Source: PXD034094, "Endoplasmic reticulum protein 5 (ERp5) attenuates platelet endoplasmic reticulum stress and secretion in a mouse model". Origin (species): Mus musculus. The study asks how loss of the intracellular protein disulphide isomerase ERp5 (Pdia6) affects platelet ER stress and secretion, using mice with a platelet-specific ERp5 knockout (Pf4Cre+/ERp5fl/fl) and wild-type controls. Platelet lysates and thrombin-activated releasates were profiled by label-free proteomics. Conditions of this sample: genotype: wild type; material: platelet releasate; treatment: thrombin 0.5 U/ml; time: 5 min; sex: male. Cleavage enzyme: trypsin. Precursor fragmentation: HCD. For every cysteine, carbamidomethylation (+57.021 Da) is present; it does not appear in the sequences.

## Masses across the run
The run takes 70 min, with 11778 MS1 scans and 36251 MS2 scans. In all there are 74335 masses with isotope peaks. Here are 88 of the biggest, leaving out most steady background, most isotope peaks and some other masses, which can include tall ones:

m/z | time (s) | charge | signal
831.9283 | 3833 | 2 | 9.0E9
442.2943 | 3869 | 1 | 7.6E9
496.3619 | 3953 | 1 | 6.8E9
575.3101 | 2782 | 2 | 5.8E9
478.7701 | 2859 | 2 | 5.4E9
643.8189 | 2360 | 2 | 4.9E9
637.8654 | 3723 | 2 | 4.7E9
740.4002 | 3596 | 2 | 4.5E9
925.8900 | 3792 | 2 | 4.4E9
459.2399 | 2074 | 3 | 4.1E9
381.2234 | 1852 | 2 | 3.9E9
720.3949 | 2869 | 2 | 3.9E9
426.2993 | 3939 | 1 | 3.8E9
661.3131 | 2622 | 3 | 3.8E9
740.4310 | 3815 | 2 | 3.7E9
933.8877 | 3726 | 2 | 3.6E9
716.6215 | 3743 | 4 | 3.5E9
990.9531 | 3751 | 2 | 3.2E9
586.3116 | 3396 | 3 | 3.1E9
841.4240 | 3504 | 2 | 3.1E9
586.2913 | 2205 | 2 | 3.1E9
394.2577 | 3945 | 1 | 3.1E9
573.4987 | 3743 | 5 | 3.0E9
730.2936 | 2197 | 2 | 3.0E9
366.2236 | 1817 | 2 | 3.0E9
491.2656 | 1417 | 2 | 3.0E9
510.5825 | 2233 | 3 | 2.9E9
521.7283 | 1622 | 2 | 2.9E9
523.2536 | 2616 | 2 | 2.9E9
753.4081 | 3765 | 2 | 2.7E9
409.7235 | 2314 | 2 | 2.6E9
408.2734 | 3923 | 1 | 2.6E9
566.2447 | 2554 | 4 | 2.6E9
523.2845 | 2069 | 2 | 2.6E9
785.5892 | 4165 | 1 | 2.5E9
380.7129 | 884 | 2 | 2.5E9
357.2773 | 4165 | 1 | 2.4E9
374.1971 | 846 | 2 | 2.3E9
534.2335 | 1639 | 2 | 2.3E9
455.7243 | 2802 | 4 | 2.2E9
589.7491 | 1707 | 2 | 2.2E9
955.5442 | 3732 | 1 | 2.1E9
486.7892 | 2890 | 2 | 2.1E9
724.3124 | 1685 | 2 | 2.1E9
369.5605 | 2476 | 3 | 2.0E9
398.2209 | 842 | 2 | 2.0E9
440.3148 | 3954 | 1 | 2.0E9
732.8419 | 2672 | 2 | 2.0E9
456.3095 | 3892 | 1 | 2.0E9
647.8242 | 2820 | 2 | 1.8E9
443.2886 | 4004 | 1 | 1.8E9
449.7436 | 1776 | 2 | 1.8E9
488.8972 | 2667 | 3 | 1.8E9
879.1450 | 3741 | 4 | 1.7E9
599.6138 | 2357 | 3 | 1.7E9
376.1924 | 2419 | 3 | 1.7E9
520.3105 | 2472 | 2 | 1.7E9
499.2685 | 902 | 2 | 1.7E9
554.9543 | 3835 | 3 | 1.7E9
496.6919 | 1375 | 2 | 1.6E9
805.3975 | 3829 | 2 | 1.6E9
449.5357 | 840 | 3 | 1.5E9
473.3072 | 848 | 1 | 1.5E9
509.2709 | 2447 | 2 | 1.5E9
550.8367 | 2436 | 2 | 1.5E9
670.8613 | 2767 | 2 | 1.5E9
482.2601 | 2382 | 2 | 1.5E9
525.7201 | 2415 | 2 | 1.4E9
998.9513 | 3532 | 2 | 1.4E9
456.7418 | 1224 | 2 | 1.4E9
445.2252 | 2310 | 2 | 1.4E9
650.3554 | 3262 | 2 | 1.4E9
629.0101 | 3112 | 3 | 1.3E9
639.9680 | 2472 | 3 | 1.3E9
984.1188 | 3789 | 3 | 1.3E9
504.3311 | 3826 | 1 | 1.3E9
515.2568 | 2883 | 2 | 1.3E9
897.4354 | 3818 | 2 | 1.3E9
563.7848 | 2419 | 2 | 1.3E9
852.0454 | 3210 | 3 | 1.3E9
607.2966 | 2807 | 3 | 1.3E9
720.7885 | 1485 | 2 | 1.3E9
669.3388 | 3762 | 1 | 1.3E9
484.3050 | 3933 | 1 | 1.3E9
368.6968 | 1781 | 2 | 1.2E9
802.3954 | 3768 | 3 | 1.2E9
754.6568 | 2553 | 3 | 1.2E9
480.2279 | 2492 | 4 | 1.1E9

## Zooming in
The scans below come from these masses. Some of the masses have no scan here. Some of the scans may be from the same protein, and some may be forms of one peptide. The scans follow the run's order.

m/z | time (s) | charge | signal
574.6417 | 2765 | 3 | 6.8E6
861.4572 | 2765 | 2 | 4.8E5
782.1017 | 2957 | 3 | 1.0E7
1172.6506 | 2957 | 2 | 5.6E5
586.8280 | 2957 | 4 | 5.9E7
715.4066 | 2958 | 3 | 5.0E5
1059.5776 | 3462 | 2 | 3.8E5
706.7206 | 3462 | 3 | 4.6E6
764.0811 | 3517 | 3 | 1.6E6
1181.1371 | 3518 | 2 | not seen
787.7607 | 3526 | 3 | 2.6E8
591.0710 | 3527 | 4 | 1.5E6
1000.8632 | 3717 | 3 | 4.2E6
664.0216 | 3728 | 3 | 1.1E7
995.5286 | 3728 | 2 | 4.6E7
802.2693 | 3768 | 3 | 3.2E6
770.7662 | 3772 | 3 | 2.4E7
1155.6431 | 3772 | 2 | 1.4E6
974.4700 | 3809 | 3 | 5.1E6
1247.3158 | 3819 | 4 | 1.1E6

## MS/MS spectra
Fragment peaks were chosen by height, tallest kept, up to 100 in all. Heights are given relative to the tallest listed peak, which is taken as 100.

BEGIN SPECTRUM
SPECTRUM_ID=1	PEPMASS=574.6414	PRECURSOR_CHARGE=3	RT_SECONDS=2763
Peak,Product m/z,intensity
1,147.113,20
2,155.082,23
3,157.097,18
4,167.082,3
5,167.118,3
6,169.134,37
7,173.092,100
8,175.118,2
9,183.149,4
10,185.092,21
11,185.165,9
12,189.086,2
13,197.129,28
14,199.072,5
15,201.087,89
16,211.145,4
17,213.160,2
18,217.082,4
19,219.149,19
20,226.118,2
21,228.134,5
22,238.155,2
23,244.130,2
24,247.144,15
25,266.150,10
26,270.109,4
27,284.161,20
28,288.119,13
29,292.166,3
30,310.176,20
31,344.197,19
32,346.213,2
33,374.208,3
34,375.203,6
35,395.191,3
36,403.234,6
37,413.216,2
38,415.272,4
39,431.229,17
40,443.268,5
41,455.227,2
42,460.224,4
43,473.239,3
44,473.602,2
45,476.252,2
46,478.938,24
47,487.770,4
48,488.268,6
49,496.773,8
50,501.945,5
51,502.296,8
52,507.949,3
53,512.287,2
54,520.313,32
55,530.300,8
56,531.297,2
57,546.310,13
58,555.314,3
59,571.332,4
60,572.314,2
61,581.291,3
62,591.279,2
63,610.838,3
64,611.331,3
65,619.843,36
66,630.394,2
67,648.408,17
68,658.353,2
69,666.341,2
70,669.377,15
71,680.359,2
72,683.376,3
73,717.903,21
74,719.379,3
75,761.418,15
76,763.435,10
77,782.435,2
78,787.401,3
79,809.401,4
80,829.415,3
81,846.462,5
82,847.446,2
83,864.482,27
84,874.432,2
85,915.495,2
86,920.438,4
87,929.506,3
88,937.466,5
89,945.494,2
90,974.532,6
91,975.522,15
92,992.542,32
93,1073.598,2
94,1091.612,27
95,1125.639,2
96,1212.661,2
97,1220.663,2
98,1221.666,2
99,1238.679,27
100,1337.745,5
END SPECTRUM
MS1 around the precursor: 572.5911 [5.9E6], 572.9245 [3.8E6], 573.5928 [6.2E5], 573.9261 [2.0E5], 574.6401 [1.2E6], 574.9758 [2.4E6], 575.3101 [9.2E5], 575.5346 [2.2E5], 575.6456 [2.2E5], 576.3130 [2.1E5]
Candidates, best first:
1. AESPVFVQTDKPIYK - almost certain
From: Pregnancy zone protein (Pzp, Q61838)
Peak assignments: 147.11 = y1, 157.10 = int(SP-CO), 167.08 = int(SP-H2O), 169.13 = int(PV-CO), 173.09 = a2, 183.15 = int(PI-CO), 185.09 = int(SP), 189.09 = int(ES-CO), 197.13 = int(PV), 199.07 = int(ES-H2O), 201.09 = b2, 211.15 = int(PI), 217.08 = int(ES), 219.15 = int(VF-CO), 228.13 = int(VQ), 244.13 = int(DK), 247.14 = int(VF), 266.15 = int(SPV-H2O), 270.11 = b3-H2O, 284.16 = int(SPV), 288.12 = b3, 292.17 = y2-H2O, 310.18 = y2, 344.20 = int(PVF), 346.21 = int(VFV), 374.21 = int(PIY), 375.20 = int(FVQ), 431.23 = int(SPVF), 443.27 = int(PVFV), 473.24 = int(QTDK), 476.25 = int(FVQT), 478.94 = y12^3, 487.77 = y8-H2O^2, 496.77 = y8^2, 507.95 = y13^3, 520.31 = y4, 546.31 = y9^2, 610.84 = y10-H2O^2, 611.33 = y10-NH3^2, 619.84 = y10^2, 648.41 = y5, 669.38 = y11^2, 717.90 = y12^2, 761.42 = y13^2, 763.44 = y6, 864.48 = y7, 974.53 = y8-H2O, 975.52 = y8-NH3, 992.54 = y8, 1073.60 = y9-H2O, 1091.61 = y9, 1220.66 = y10-H2O, 1221.67 = y10-H2O M+1, 1238.68 = y10, 1337.75 = y11

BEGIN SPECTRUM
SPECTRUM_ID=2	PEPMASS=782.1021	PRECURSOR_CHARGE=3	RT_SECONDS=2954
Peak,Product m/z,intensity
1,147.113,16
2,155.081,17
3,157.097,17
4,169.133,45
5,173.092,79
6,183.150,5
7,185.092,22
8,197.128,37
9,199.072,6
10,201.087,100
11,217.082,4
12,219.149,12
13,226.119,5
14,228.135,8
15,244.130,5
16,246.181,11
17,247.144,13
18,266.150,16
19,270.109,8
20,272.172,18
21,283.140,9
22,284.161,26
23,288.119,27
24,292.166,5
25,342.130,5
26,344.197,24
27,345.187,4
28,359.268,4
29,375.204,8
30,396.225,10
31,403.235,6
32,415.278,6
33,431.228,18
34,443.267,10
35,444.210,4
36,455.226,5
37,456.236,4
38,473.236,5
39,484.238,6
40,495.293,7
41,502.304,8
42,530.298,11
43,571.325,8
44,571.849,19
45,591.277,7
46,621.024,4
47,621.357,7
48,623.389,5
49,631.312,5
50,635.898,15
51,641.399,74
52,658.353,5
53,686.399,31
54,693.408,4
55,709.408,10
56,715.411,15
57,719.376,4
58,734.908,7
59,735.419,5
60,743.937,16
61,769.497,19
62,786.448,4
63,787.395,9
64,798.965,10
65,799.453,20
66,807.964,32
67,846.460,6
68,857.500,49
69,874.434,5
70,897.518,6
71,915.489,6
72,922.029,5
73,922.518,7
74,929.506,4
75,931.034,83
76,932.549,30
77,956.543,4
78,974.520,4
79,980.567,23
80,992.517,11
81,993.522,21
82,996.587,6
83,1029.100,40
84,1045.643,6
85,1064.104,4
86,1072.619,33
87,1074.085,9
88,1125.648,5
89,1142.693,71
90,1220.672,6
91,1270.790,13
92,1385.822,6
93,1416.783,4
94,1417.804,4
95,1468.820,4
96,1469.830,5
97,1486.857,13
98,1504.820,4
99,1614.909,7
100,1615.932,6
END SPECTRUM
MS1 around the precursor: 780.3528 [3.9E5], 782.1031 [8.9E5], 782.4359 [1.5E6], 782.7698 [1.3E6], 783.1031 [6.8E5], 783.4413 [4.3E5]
Relative to scan 1, this peptide measures about 622.38 Da heavier. Recurring here: that scan's b2, b3 and y1. Shifted by that mass: scan 1's y2 to 932.55 (y8 here), y4 to 1142.69 (y10 here), y5 to 1270.79 (y11 here), y6 to 1385.82 (y12 here), y7 to 1486.86 (y13 here).
Candidates, best first:
1. AESPVFVQTDKPIYKPGQIVK - almost certain
From: Pregnancy zone protein (Pzp, Q61838)
Peak assignments: 147.11 = y1, 155.08 = int(PG), 157.10 = int(SP-CO), 169.13 = int(PV-CO), 173.09 = a2, 185.09 = int(SP), 197.13 = int(PV), 199.07 = int(ES-H2O), 201.09 = b2, 217.08 = int(ES), 219.15 = int(VF-CO), 228.14 = int(VQ), 244.13 = int(DK), 246.18 = y2, 247.14 = int(VF), 266.15 = int(SPV-H2O), 270.11 = b3-H2O, 283.14 = int(PGQ), 284.16 = int(SPV), 288.12 = b3, 292.17 = int(YK), 344.20 = int(PVF), 359.27 = y3, 375.20 = int(FVQ), 396.23 = int(PGQI), 431.23 = int(SPVF), 443.27 = int(PVFV), 444.21 = int(VQTD), 473.24 = int(QTDK), 484.24 = b5, 495.29 = int(PGQIV), 502.30 = int(KPIY), 571.33 = int(PVFVQ), 571.85 = y10^2, 631.31 = b6, 635.90 = y11^2, 641.40 = y6, 686.40 = y18^3, 693.41 = y12^2, 715.41 = y19^3, 735.42 = y13-NH3^2, 743.94 = y13^2, 769.50 = y7, 798.97 = y14-H2O^2, 799.45 = y14-NH3^2, 807.96 = y14^2, 857.50 = y15^2, 922.03 = y16-H2O^2, 922.52 = y16-NH3^2, 931.03 = y16^2, 932.55 = y8, 980.57 = y17^2, 993.52 = b18^2, 1029.10 = y18^2, 1045.64 = y9, 1064.10 = y19-NH3^2, 1072.62 = y19^2, 1142.69 = y10, 1270.79 = y11, 1385.82 = y12, 1469.83 = y13-NH3, 1486.86 = y13, 1614.91 = y14

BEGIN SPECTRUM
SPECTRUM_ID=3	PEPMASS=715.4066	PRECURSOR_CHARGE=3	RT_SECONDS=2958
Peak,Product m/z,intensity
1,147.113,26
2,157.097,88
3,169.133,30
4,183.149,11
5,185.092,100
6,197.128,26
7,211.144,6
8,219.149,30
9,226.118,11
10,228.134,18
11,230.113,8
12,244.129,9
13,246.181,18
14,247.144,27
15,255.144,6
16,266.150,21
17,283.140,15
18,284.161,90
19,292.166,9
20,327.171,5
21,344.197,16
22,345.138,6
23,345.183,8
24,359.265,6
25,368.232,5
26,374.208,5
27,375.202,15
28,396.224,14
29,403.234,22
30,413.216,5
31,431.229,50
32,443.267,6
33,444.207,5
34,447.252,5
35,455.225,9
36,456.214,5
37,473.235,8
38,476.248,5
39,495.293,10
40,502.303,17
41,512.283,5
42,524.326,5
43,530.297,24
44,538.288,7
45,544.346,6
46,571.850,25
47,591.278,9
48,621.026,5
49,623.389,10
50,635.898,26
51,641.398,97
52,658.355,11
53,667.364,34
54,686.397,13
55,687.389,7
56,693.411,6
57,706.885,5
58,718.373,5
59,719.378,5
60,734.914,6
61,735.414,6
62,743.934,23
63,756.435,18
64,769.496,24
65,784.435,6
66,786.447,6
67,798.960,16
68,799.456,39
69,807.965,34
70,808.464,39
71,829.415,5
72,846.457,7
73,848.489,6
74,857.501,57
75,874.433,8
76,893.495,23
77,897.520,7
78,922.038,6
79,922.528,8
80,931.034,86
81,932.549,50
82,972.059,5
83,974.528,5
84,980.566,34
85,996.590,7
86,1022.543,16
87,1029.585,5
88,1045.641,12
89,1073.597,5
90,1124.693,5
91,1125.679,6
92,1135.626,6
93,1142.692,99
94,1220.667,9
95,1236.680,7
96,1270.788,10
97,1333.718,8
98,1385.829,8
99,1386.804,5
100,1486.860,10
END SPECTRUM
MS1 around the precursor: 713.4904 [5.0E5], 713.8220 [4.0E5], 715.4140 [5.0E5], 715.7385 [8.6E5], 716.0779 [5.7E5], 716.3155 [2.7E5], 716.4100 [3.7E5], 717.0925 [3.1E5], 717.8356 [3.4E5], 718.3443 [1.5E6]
Relative to scan 2, the neutral mass is about 200.09 Da lighter. The peaks in common include scan 2's y12^2, y13, y13^2, y14^2, y15^2, y16^2, y17^2 and y18^3. Shifted by that mass: that scan's b6 to 431.23 (b4 here).
Candidates, best first:
1. SPVFVQTDKPIYKPGQIVK - almost certain
From: Pregnancy zone protein (Pzp, Q61838)
Peak assignments: 147.11 = y1, 157.10 = a2, 169.13 = int(PV-CO), 183.15 = int(PI-CO), 185.09 = b2, 197.13 = int(PV), 211.14 = int(PI), 219.15 = int(VF-CO), 228.13 = int(VQ), 230.11 = int(QT), 244.13 = int(DK), 246.18 = y2, 247.14 = int(VF), 266.15 = b3-H2O, 283.14 = int(PGQ), 284.16 = b3, 292.17 = int(YK), 344.20 = int(PVF), 345.14 = int(QTD), 359.27 = y3, 374.21 = int(PIY), 375.20 = int(FVQ), 396.22 = int(PGQI), 403.23 = a4, 413.22 = b4-H2O, 431.23 = b4, 443.27 = int(PVFV), 444.21 = int(VQTD), 473.24 = int(QTDK), 476.25 = int(FVQT), 495.29 = int(PGQIV), 502.30 = a5, 512.28 = b5-H2O, 530.30 = b5, 544.35 = y5, 571.85 = y10^2, 621.03 = y16^3, 635.90 = y11^2, 641.40 = y6, 658.36 = b6, 686.40 = y18^3, 693.41 = y12^2, 743.93 = y13^2, 769.50 = y7, 798.96 = y14-H2O^2, 799.46 = y14-NH3^2, 807.97 = y14^2, 808.46 = y14^2 M+1, 848.49 = y15-H2O^2, 857.50 = y15^2, 874.43 = b8, 922.53 = y16-NH3^2, 931.03 = y16^2, 932.55 = y8, 972.06 = y17-NH3^2, 980.57 = y17^2, 1045.64 = y9, 1142.69 = y10, 1270.79 = y11, 1486.86 = y13

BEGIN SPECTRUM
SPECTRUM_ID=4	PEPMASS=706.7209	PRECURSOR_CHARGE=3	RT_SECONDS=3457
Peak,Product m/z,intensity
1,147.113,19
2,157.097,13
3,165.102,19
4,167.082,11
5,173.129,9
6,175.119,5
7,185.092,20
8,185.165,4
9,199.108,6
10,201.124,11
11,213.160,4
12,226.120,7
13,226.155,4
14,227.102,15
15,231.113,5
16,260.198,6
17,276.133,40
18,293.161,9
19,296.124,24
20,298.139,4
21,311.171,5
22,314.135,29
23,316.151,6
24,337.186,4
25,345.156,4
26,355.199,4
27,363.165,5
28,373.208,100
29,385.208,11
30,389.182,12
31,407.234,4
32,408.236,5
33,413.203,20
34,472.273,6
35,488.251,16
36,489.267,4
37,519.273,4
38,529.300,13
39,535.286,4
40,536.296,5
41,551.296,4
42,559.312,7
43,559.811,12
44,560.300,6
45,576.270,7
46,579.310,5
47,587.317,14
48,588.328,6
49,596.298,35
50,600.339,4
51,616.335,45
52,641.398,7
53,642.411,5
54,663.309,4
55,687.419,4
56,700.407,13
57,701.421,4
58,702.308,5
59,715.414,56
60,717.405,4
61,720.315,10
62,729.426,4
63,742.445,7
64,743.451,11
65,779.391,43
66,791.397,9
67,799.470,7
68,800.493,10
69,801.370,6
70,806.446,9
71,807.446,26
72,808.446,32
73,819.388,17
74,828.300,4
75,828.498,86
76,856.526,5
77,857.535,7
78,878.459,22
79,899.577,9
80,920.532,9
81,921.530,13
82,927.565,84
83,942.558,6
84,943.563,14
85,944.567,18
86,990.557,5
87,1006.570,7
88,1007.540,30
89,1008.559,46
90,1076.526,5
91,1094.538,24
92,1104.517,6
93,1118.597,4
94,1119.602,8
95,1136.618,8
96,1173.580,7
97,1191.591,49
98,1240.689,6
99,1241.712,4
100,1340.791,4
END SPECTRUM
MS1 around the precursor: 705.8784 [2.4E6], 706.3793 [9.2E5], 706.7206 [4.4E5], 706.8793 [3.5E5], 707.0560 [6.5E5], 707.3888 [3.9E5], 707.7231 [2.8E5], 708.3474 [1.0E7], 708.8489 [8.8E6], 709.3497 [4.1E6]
Candidates, best first:
1. KPQYVVLVPSEVYSGVPEK - almost certain
From: Pregnancy zone protein (Pzp, Q61838)
Peak assignments: 147.11 = y1, 157.10 = int(GV), 167.08 = int(PS-H2O), 185.09 = int(PS), 185.17 = int(VL-CO), 199.11 = int(PE-CO), 213.16 = int(VL), 226.12 = int(PQ), 226.16 = b2, 227.10 = int(PE), 296.12 = int(PSE-H2O), 298.14 = int(SEV-H2O), 314.14 = int(PSE), 316.15 = int(SEV), 337.19 = b3-NH3, 355.20 = y3-H2O, 373.21 = y3, 389.18 = int(PQY), 413.20 = int(VPSE), 472.27 = y4, 488.25 = int(PQYV), 529.30 = y5, 576.27 = int(PSEVY), 587.32 = int(PQYVV), 596.30 = y11^2, 687.42 = a6, 700.41 = int(PQYVVL), 715.41 = b6, 779.39 = y7, 828.50 = b7, 878.46 = y8, 927.57 = b8, 1076.53 = y10-H2O, 1094.54 = y10, 1173.58 = y11-H2O, 1191.59 = y11, 1240.69 = b11

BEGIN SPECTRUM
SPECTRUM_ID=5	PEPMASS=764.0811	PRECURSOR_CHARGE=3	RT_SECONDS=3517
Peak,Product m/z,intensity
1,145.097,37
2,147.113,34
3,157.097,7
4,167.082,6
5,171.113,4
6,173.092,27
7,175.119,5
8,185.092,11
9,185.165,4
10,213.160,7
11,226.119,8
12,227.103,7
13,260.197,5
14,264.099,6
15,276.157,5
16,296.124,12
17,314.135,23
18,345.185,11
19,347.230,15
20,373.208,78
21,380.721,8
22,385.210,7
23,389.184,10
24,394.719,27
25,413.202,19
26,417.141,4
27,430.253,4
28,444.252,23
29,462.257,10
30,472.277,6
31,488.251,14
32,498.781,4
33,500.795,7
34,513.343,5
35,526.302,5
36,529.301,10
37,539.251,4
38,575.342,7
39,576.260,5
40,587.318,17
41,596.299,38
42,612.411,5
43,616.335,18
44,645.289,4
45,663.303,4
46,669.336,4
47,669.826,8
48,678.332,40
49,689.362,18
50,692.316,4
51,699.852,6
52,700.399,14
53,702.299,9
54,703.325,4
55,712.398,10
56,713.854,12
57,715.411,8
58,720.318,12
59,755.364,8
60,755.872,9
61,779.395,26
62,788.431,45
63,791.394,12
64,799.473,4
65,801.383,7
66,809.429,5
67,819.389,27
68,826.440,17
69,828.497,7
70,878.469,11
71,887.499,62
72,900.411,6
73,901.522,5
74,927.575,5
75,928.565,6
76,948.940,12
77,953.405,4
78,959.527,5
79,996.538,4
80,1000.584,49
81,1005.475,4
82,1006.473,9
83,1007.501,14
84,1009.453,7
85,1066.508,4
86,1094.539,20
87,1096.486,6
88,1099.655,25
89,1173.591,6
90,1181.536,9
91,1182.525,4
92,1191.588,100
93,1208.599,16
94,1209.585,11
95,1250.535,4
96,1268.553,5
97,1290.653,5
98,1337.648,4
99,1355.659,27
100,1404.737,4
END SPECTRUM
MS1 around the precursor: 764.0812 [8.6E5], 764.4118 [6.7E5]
Relative to scan 4, this peptide measures about 172.08 Da heavier. Recurring here: scan 4's y3, y4, y5, y7, y8, y10, y11 and y11^2. Moved by the same mass: that scan's b6 to 887.50 (b8 here), b7 to 1000.58 (b9 here), b8 to 1099.66 (b10 here).
Candidates, best first:
1. TAKPQYVVLVPSEVYSGVPEK - almost certain
From: Pregnancy zone protein (Pzp, Q61838)
Peak assignments: 145.10 = a2, 147.11 = y1, 157.10 = int(GV), 167.08 = int(PS-H2O), 173.09 = b2, 185.09 = int(PS), 185.17 = int(VL-CO), 213.16 = int(VL), 226.12 = int(PQ), 227.10 = int(PE), 276.16 = y2, 296.12 = int(PSE-H2O), 314.14 = int(PSE), 345.19 = b6^2, 373.21 = y3, 389.18 = int(PQY), 394.72 = b7^2, 413.20 = int(VPSE), 444.25 = b8^2, 472.28 = y4, 488.25 = int(PQYV), 500.80 = b9^2, 526.30 = b5, 529.30 = y5, 587.32 = int(PQYVV), 596.30 = y11^2, 616.34 = y6, 663.30 = int(PSEVYS), 689.36 = b6, 700.40 = int(PQYVVL), 779.40 = y7, 788.43 = b7, 878.47 = y8, 887.50 = b8, 959.53 = b18^2, 1000.58 = b9, 1007.50 = y9, 1094.54 = y10, 1099.66 = b10, 1173.59 = y11-H2O, 1191.59 = y11, 1290.65 = y12

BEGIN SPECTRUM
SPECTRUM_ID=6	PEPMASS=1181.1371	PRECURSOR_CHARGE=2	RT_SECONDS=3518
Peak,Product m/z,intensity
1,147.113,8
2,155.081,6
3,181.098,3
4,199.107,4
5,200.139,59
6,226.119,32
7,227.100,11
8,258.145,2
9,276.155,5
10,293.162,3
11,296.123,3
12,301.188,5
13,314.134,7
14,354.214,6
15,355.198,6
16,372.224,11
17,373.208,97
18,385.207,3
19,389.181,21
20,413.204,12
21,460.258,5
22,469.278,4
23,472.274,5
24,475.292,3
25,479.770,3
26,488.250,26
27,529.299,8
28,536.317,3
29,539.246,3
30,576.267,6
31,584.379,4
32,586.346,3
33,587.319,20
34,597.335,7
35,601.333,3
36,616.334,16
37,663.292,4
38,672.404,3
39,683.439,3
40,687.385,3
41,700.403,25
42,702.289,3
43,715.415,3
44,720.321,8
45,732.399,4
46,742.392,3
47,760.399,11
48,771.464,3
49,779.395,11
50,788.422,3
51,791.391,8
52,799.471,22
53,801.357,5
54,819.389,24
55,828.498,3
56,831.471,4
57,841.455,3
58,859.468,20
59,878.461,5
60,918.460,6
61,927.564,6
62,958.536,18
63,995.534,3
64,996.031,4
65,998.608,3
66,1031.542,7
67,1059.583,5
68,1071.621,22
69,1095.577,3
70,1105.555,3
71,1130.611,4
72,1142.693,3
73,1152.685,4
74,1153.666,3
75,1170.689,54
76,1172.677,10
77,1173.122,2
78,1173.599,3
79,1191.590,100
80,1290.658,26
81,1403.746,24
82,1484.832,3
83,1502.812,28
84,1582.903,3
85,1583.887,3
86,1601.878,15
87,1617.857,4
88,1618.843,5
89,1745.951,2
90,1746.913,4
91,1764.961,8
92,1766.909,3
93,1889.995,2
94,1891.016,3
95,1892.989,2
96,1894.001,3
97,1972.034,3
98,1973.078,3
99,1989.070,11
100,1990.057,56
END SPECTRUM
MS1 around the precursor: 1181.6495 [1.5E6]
Relative to scan 5, the neutral mass is about 71.04 Da heavier. Recurring here: that scan's y3, y4, y5, y6, y7, y8, y11 and y12. Moved by the same mass: that scan's b5 to 597.34 (b6 here), b6 to 760.40 (b7 here), b7 to 859.47 (b8 here), b8 to 958.54 (b9 here), b9 to 1071.62 (b10 here).
Candidates, best first:
1. ATAKPQYVVLVPSEVYSGVPEK - almost certain
From: Pregnancy zone protein (Pzp, Q61838)
Peak assignments: 147.11 = y1, 155.08 = b2-H2O, 200.14 = int(AK), 226.12 = b3-H2O, 258.15 = y2-H2O, 276.16 = y2, 296.12 = int(PSE-H2O), 301.19 = int(TAK), 314.13 = int(PSE), 354.21 = b4-H2O, 355.20 = b4-NH3, 372.22 = b4, 373.21 = y3, 389.18 = int(PQY), 413.20 = int(VPSE), 469.28 = b5, 472.27 = y4, 475.29 = int(YVVL), 488.25 = int(PQYV), 529.30 = y5, 576.27 = int(PSEVY), 587.32 = int(PQYVV), 597.34 = b6, 616.33 = y6, 700.40 = int(PQYVVL), 732.40 = a7, 742.39 = b7-H2O, 760.40 = b7, 779.40 = y7, 831.47 = a8, 841.46 = b8-H2O, 859.47 = b8, 878.46 = y8, 958.54 = b9, 995.53 = y18^2, 996.03 = y18^2 M+1, 1059.58 = y19^2, 1071.62 = b10, 1142.69 = a11, 1152.69 = b11-H2O, 1153.67 = b11-NH3, 1170.69 = b11, 1191.59 = y11, 1290.66 = y12, 1403.75 = y13, 1502.81 = y14, 1601.88 = y15, 1745.95 = b16, 1890.00 = b18, 1892.99 = y17, 1894.00 = y17 M+1, 1972.03 = b19-NH3, 1989.07 = b19, 1990.06 = y18

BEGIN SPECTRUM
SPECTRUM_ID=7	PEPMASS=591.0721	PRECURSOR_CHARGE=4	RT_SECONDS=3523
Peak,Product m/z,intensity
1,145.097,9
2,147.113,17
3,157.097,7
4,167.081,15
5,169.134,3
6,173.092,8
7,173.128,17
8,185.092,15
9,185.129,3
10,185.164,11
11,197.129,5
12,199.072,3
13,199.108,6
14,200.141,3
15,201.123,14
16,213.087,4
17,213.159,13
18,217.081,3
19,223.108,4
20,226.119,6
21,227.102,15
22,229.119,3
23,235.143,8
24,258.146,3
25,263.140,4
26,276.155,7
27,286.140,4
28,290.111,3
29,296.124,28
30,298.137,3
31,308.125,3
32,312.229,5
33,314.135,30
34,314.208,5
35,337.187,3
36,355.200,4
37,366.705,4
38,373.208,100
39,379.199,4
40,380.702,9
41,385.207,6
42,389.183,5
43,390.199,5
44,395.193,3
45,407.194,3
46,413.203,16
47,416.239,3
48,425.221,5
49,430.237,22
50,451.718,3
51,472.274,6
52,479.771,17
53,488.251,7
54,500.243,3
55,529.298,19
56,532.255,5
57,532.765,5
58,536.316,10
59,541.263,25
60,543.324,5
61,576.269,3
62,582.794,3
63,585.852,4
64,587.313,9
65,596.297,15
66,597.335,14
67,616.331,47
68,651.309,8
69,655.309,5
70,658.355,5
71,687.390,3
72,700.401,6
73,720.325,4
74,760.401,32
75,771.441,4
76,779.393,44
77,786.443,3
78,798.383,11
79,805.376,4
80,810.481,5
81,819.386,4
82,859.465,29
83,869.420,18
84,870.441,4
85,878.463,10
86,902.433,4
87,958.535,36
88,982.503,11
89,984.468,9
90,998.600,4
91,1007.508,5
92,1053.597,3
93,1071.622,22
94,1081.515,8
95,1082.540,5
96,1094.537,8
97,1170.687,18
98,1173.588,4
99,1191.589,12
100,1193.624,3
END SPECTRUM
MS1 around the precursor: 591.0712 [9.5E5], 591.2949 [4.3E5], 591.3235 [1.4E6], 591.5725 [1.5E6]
Same neutral mass as scan 6, in a different charge state and at about the same time. The peaks in common include that scan's y2, y3, y4, y5, y6, y7, y8 and y11.
Candidates, best first:
1. ATAKPQYVVLVPSEVYSGVPEK - almost certain
From: Pregnancy zone protein (Pzp, Q61838)
Peak assignments: 145.10 = a2, 147.11 = y1, 157.10 = int(GV), 167.08 = int(PS-H2O), 169.13 = int(VP-CO), 173.09 = b2, 185.09 = int(PS), 185.16 = int(VL-CO), 197.13 = int(VP), 199.07 = int(SE-H2O), 199.11 = int(PE-CO), 200.14 = int(AK), 201.12 = int(EV-CO), 213.16 = int(VL), 217.08 = int(SE), 226.12 = b3-H2O, 227.10 = int(PE), 229.12 = int(EV), 235.14 = b5^2, 258.15 = y2-H2O, 263.14 = int(YV), 276.16 = y2, 290.11 = int(YSG-H2O), 296.12 = int(PSE-H2O), 308.13 = int(YSG), 312.23 = int(VVL), 314.14 = int(PSE), 355.20 = b4-NH3, 373.21 = y3, 380.70 = b7^2, 389.18 = int(PQY), 390.20 = y7^2, 407.19 = int(VYSG), 413.20 = int(VPSE), 430.24 = b8^2, 472.27 = y4, 479.77 = b9^2, 488.25 = int(PQYV), 529.30 = y5, 536.32 = b10^2, 576.27 = int(PSEVY), 585.85 = b11^2, 596.30 = y11^2, 597.34 = b6, 616.33 = y6, 700.40 = int(PQYVVL), 760.40 = b7, 779.39 = y7, 859.47 = b8, 878.46 = y8, 958.54 = b9, 1007.51 = y9, 1071.62 = b10, 1094.54 = y10, 1170.69 = b11, 1173.59 = y11-H2O, 1191.59 = y11

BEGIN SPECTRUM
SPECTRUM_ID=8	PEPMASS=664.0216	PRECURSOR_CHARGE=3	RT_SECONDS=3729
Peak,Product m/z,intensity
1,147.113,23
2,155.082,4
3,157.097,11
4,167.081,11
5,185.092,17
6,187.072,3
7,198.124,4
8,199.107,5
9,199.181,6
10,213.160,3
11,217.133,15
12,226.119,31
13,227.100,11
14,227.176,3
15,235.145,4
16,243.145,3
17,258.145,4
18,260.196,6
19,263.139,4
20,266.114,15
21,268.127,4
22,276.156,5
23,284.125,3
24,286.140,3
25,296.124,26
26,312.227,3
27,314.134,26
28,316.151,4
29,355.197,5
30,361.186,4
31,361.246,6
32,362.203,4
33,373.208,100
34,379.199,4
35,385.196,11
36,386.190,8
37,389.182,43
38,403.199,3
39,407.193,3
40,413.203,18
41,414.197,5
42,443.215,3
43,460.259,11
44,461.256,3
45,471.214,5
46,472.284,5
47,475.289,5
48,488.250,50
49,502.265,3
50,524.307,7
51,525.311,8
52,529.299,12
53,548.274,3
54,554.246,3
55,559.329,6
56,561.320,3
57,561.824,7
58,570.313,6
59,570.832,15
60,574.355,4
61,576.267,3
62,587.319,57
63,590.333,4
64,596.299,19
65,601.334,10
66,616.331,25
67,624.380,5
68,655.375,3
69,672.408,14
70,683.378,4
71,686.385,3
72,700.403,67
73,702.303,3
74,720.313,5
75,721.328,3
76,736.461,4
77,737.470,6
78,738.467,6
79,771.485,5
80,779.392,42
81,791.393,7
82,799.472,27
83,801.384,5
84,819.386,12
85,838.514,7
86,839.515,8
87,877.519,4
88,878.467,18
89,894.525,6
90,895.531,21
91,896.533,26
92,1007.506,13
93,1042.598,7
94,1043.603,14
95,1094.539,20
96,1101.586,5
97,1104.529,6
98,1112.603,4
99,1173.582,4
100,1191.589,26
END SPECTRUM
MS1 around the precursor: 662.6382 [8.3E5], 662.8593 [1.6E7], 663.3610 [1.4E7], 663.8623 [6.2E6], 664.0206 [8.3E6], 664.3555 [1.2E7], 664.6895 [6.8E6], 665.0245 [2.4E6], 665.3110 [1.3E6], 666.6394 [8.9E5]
Relative to scan 4, this peptide measures about 128.10 Da lighter. Shared peaks include that scan's y1, y3, y5, y7, y8, y10, y11 and y11^2. Moved by the same mass: scan 4's b6 to 587.32 (b5 here), b7 to 700.40 (b6 here), b8 to 799.47 (b7 here), b11 to 1112.60 (b10 here).
Candidates, best first:
1. PQYVVLVPSEVYSGVPEK - almost certain
From: Pregnancy zone protein (Pzp, Q61838)
Peak assignments: 147.11 = y1, 157.10 = int(GV), 167.08 = int(PS-H2O), 185.09 = int(PS), 198.12 = a2, 213.16 = int(VL), 226.12 = b2, 235.15 = int(YV-CO), 258.15 = y2-H2O, 263.14 = int(YV), 276.16 = y2, 296.12 = int(PSE-H2O), 312.23 = int(VVL), 314.13 = int(PSE), 316.15 = int(SEV), 355.20 = y3-H2O, 361.19 = a3, 373.21 = y3, 389.18 = b3, 407.19 = int(VYSG), 413.20 = int(VPSE), 460.26 = a4, 475.29 = int(YVVL), 488.25 = b4, 529.30 = y5, 576.27 = int(PSEVY), 587.32 = b5, 596.30 = y11^2, 616.33 = y6, 672.41 = a6, 683.38 = b6-NH3, 700.40 = b6, 779.39 = y7, 799.47 = b7, 878.47 = y8, 896.53 = b8, 1007.51 = y9, 1094.54 = y10, 1112.60 = b10, 1173.58 = y11-H2O, 1191.59 = y11

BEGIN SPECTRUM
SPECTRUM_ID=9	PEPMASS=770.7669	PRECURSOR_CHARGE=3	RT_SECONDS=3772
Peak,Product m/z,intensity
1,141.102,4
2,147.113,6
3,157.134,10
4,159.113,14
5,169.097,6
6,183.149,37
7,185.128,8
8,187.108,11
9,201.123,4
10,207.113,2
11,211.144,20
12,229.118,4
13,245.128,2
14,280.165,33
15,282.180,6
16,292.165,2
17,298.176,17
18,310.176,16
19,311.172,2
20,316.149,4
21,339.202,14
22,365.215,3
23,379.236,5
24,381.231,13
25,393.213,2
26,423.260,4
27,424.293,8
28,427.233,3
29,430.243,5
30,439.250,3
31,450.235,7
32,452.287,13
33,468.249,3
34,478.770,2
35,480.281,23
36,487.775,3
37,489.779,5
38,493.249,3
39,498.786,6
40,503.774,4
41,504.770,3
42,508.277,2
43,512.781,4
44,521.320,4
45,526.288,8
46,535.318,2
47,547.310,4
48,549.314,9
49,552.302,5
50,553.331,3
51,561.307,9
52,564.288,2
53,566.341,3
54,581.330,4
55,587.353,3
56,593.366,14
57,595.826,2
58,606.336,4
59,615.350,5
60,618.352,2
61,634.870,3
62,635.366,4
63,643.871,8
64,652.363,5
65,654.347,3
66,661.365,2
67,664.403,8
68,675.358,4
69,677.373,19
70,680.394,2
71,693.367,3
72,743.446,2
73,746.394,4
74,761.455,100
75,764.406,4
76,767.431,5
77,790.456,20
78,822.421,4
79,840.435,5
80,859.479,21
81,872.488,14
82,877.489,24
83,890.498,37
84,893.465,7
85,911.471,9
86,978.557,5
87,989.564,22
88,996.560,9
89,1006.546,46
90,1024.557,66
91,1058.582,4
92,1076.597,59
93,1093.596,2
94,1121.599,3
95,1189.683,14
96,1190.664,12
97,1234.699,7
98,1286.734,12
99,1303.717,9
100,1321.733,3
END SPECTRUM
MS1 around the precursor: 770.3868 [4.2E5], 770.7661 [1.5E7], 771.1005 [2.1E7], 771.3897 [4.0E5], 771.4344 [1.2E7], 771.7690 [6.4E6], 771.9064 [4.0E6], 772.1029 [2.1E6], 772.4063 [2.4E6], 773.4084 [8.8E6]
Candidates, best first:
1. LAGGLHQLSFPLSVEPALGIYK - almost certain
From: Pregnancy zone protein (Pzp, Q61838)
Peak assignments: 141.10 = int(PA-CO), 147.11 = y1, 157.13 = a2, 159.11 = int(SV-CO), 169.10 = int(PA), 183.15 = int(PL-CO), 185.13 = b2, 187.11 = int(SV), 201.12 = int(LS), 211.14 = int(PL), 229.12 = int(VE), 245.13 = int(FP), 280.17 = int(PLS-H2O), 282.18 = int(PAL), 292.17 = y2-H2O, 298.18 = int(PLS), 310.18 = y2, 316.15 = int(SVE), 339.20 = int(PALG), 381.23 = y7^2, 423.26 = y3, 430.24 = b9-H2O^2, 439.25 = b9^2, 452.29 = int(PALGI), 480.28 = y4, 503.77 = b10-H2O^2, 512.78 = b10^2, 521.32 = a6, 526.29 = int(PLSVE), 549.31 = b6, 552.30 = b11-H2O^2, 561.31 = b11^2, 593.37 = y5, 615.35 = int(PALGIY), 634.87 = y12-H2O^2, 635.37 = y12-H2O^2 M+1, 643.87 = y12^2, 652.36 = b13-H2O^2, 661.37 = b13^2, 664.40 = y6, 677.37 = b7, 761.46 = y7, 790.46 = b8, 872.49 = y8-H2O, 877.49 = b9, 890.50 = y8, 989.56 = y9, 996.56 = a10, 1024.56 = b10, 1058.58 = y10-H2O, 1076.60 = y10, 1121.60 = b11, 1189.68 = y11, 1234.70 = b12, 1286.73 = y12, 1303.72 = b13-H2O, 1321.73 = b13

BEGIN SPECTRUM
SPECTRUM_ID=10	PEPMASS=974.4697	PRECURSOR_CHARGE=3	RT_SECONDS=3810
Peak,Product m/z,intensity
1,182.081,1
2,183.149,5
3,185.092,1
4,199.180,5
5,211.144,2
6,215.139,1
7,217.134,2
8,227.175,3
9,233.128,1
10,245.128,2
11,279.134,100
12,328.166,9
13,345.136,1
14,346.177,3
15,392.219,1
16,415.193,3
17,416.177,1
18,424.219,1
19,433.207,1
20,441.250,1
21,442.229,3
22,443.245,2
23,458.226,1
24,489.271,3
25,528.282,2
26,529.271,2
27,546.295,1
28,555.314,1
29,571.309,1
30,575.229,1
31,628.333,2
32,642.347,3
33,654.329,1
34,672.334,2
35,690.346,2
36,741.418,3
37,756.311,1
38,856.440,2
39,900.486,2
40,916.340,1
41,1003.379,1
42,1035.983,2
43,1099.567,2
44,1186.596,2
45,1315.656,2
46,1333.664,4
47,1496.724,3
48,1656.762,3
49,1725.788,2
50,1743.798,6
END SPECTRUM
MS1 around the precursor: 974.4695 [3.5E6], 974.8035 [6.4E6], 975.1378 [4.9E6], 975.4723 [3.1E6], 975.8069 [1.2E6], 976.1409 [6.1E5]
Candidates, best first:
1. LLTDQAVDKDSFYCSPFTISGSPLPY - almost certain
From: Pregnancy zone protein (Pzp, Q61838)
Peak assignments: 182.08 = y1, 183.15 = int(PL-CO), 185.09 = int(SP), 199.18 = a2, 211.14 = int(PL), 215.14 = int(LT), 217.13 = int(PF-CO), 227.18 = b2, 245.13 = int(PF), 279.13 = y2, 328.17 = int(PFT-H2O), 346.18 = int(PFT), 392.22 = y3, 416.18 = int(TDQA), 433.21 = int(SPFT), 443.25 = b4, 458.23 = int(LTDQ), 489.27 = y4, 546.30 = int(PFTIS), 571.31 = b5, 642.35 = b6, 741.42 = b7, 856.44 = b8, 1035.98 = b18-H2O^2, 1099.57 = b10, 1186.60 = b11, 1315.66 = b12-H2O, 1333.66 = b12, 1496.72 = b13, 1656.76 = b14, 1725.79 = b15-H2O, 1743.80 = b15

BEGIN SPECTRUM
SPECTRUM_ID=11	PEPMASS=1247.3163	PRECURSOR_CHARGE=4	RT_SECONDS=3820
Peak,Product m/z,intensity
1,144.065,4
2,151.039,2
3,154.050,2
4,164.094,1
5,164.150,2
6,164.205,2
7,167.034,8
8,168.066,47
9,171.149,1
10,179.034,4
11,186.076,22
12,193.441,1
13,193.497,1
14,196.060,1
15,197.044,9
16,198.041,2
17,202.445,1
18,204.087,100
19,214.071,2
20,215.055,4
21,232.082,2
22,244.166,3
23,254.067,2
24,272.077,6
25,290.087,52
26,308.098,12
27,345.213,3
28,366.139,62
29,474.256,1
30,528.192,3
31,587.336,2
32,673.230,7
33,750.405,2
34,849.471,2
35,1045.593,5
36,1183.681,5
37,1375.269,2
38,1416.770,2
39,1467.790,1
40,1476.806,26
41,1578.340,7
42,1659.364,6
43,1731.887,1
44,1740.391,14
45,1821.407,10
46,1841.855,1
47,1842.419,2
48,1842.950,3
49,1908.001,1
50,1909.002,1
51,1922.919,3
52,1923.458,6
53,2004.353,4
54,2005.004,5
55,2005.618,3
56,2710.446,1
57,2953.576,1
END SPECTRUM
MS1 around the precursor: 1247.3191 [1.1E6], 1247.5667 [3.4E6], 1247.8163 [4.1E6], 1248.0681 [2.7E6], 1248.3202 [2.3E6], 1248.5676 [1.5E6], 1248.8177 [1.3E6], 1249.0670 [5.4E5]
Candidates, best first:
1. VVSVDISFRPLN[Glycan:HexNAc4Hex5NeuGc2]ETFPVVYIETPK - highly likely
From: Pregnancy zone protein (Pzp, Q61838)
Peak assignments: 144.07 = ox HexNAc fragment, 168.07 = ox HexNAc-2H2O, 171.15 = a2, 186.08 = ox HexNAc-H2O, 204.09 = ox HexNAc, 244.17 = y2, 290.09 = ox NeuGc-H2O, 308.10 = ox NeuGc, 345.21 = y3, 366.14 = ox HexHexNAc, 474.26 = y4, 528.19 = ox Hex2HexNAc, 587.34 = y5, 750.41 = y6, 849.47 = y7, 1045.59 = y9, 1659.36 = Y3^2, 1740.39 = Y4^2, 1821.41 = Y5^2

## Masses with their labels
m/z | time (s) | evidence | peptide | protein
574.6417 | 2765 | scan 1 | AESPVFVQTDKPIYK | Pzp
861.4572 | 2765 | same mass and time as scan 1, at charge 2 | AESPVFVQTDKPIYK | Pzp
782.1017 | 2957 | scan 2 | AESPVFVQTDKPIYKPGQIVK | Pzp
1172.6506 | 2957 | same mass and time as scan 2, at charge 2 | AESPVFVQTDKPIYKPGQIVK | Pzp
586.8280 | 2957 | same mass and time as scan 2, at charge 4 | AESPVFVQTDKPIYKPGQIVK | Pzp
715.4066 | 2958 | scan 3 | SPVFVQTDKPIYKPGQIVK | Pzp
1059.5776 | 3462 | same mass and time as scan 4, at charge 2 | KPQYVVLVPSEVYSGVPEK | Pzp
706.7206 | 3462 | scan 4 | KPQYVVLVPSEVYSGVPEK | Pzp
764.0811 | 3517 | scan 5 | TAKPQYVVLVPSEVYSGVPEK | Pzp
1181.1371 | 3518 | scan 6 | ATAKPQYVVLVPSEVYSGVPEK | Pzp
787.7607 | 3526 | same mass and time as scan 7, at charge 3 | ATAKPQYVVLVPSEVYSGVPEK | Pzp
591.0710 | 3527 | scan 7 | ATAKPQYVVLVPSEVYSGVPEK | Pzp
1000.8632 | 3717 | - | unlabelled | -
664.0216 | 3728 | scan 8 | PQYVVLVPSEVYSGVPEK | Pzp
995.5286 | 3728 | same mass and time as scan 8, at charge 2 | PQYVVLVPSEVYSGVPEK | Pzp
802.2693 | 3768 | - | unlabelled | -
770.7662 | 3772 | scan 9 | LAGGLHQLSFPLSVEPALGIYK | Pzp
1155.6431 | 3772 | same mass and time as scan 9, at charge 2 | LAGGLHQLSFPLSVEPALGIYK | Pzp
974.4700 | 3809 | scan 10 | LLTDQAVDKDSFYCSPFTISGSPLPY | Pzp
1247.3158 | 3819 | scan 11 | VVSVDISFRPLN[Glycan:HexNAc4Hex5NeuGc2]ETFPVVYIETPK | Pzp

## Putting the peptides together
- Scans 1, 2, 3, 4, 5, 6, 7, 8, 9, 10 and 11: 10 peptides of Pregnancy zone protein (Pzp, Q61838). These scans cover residues 25-46, 73-98, 123-143, 146-169 and 181-202 of its 1495 residues.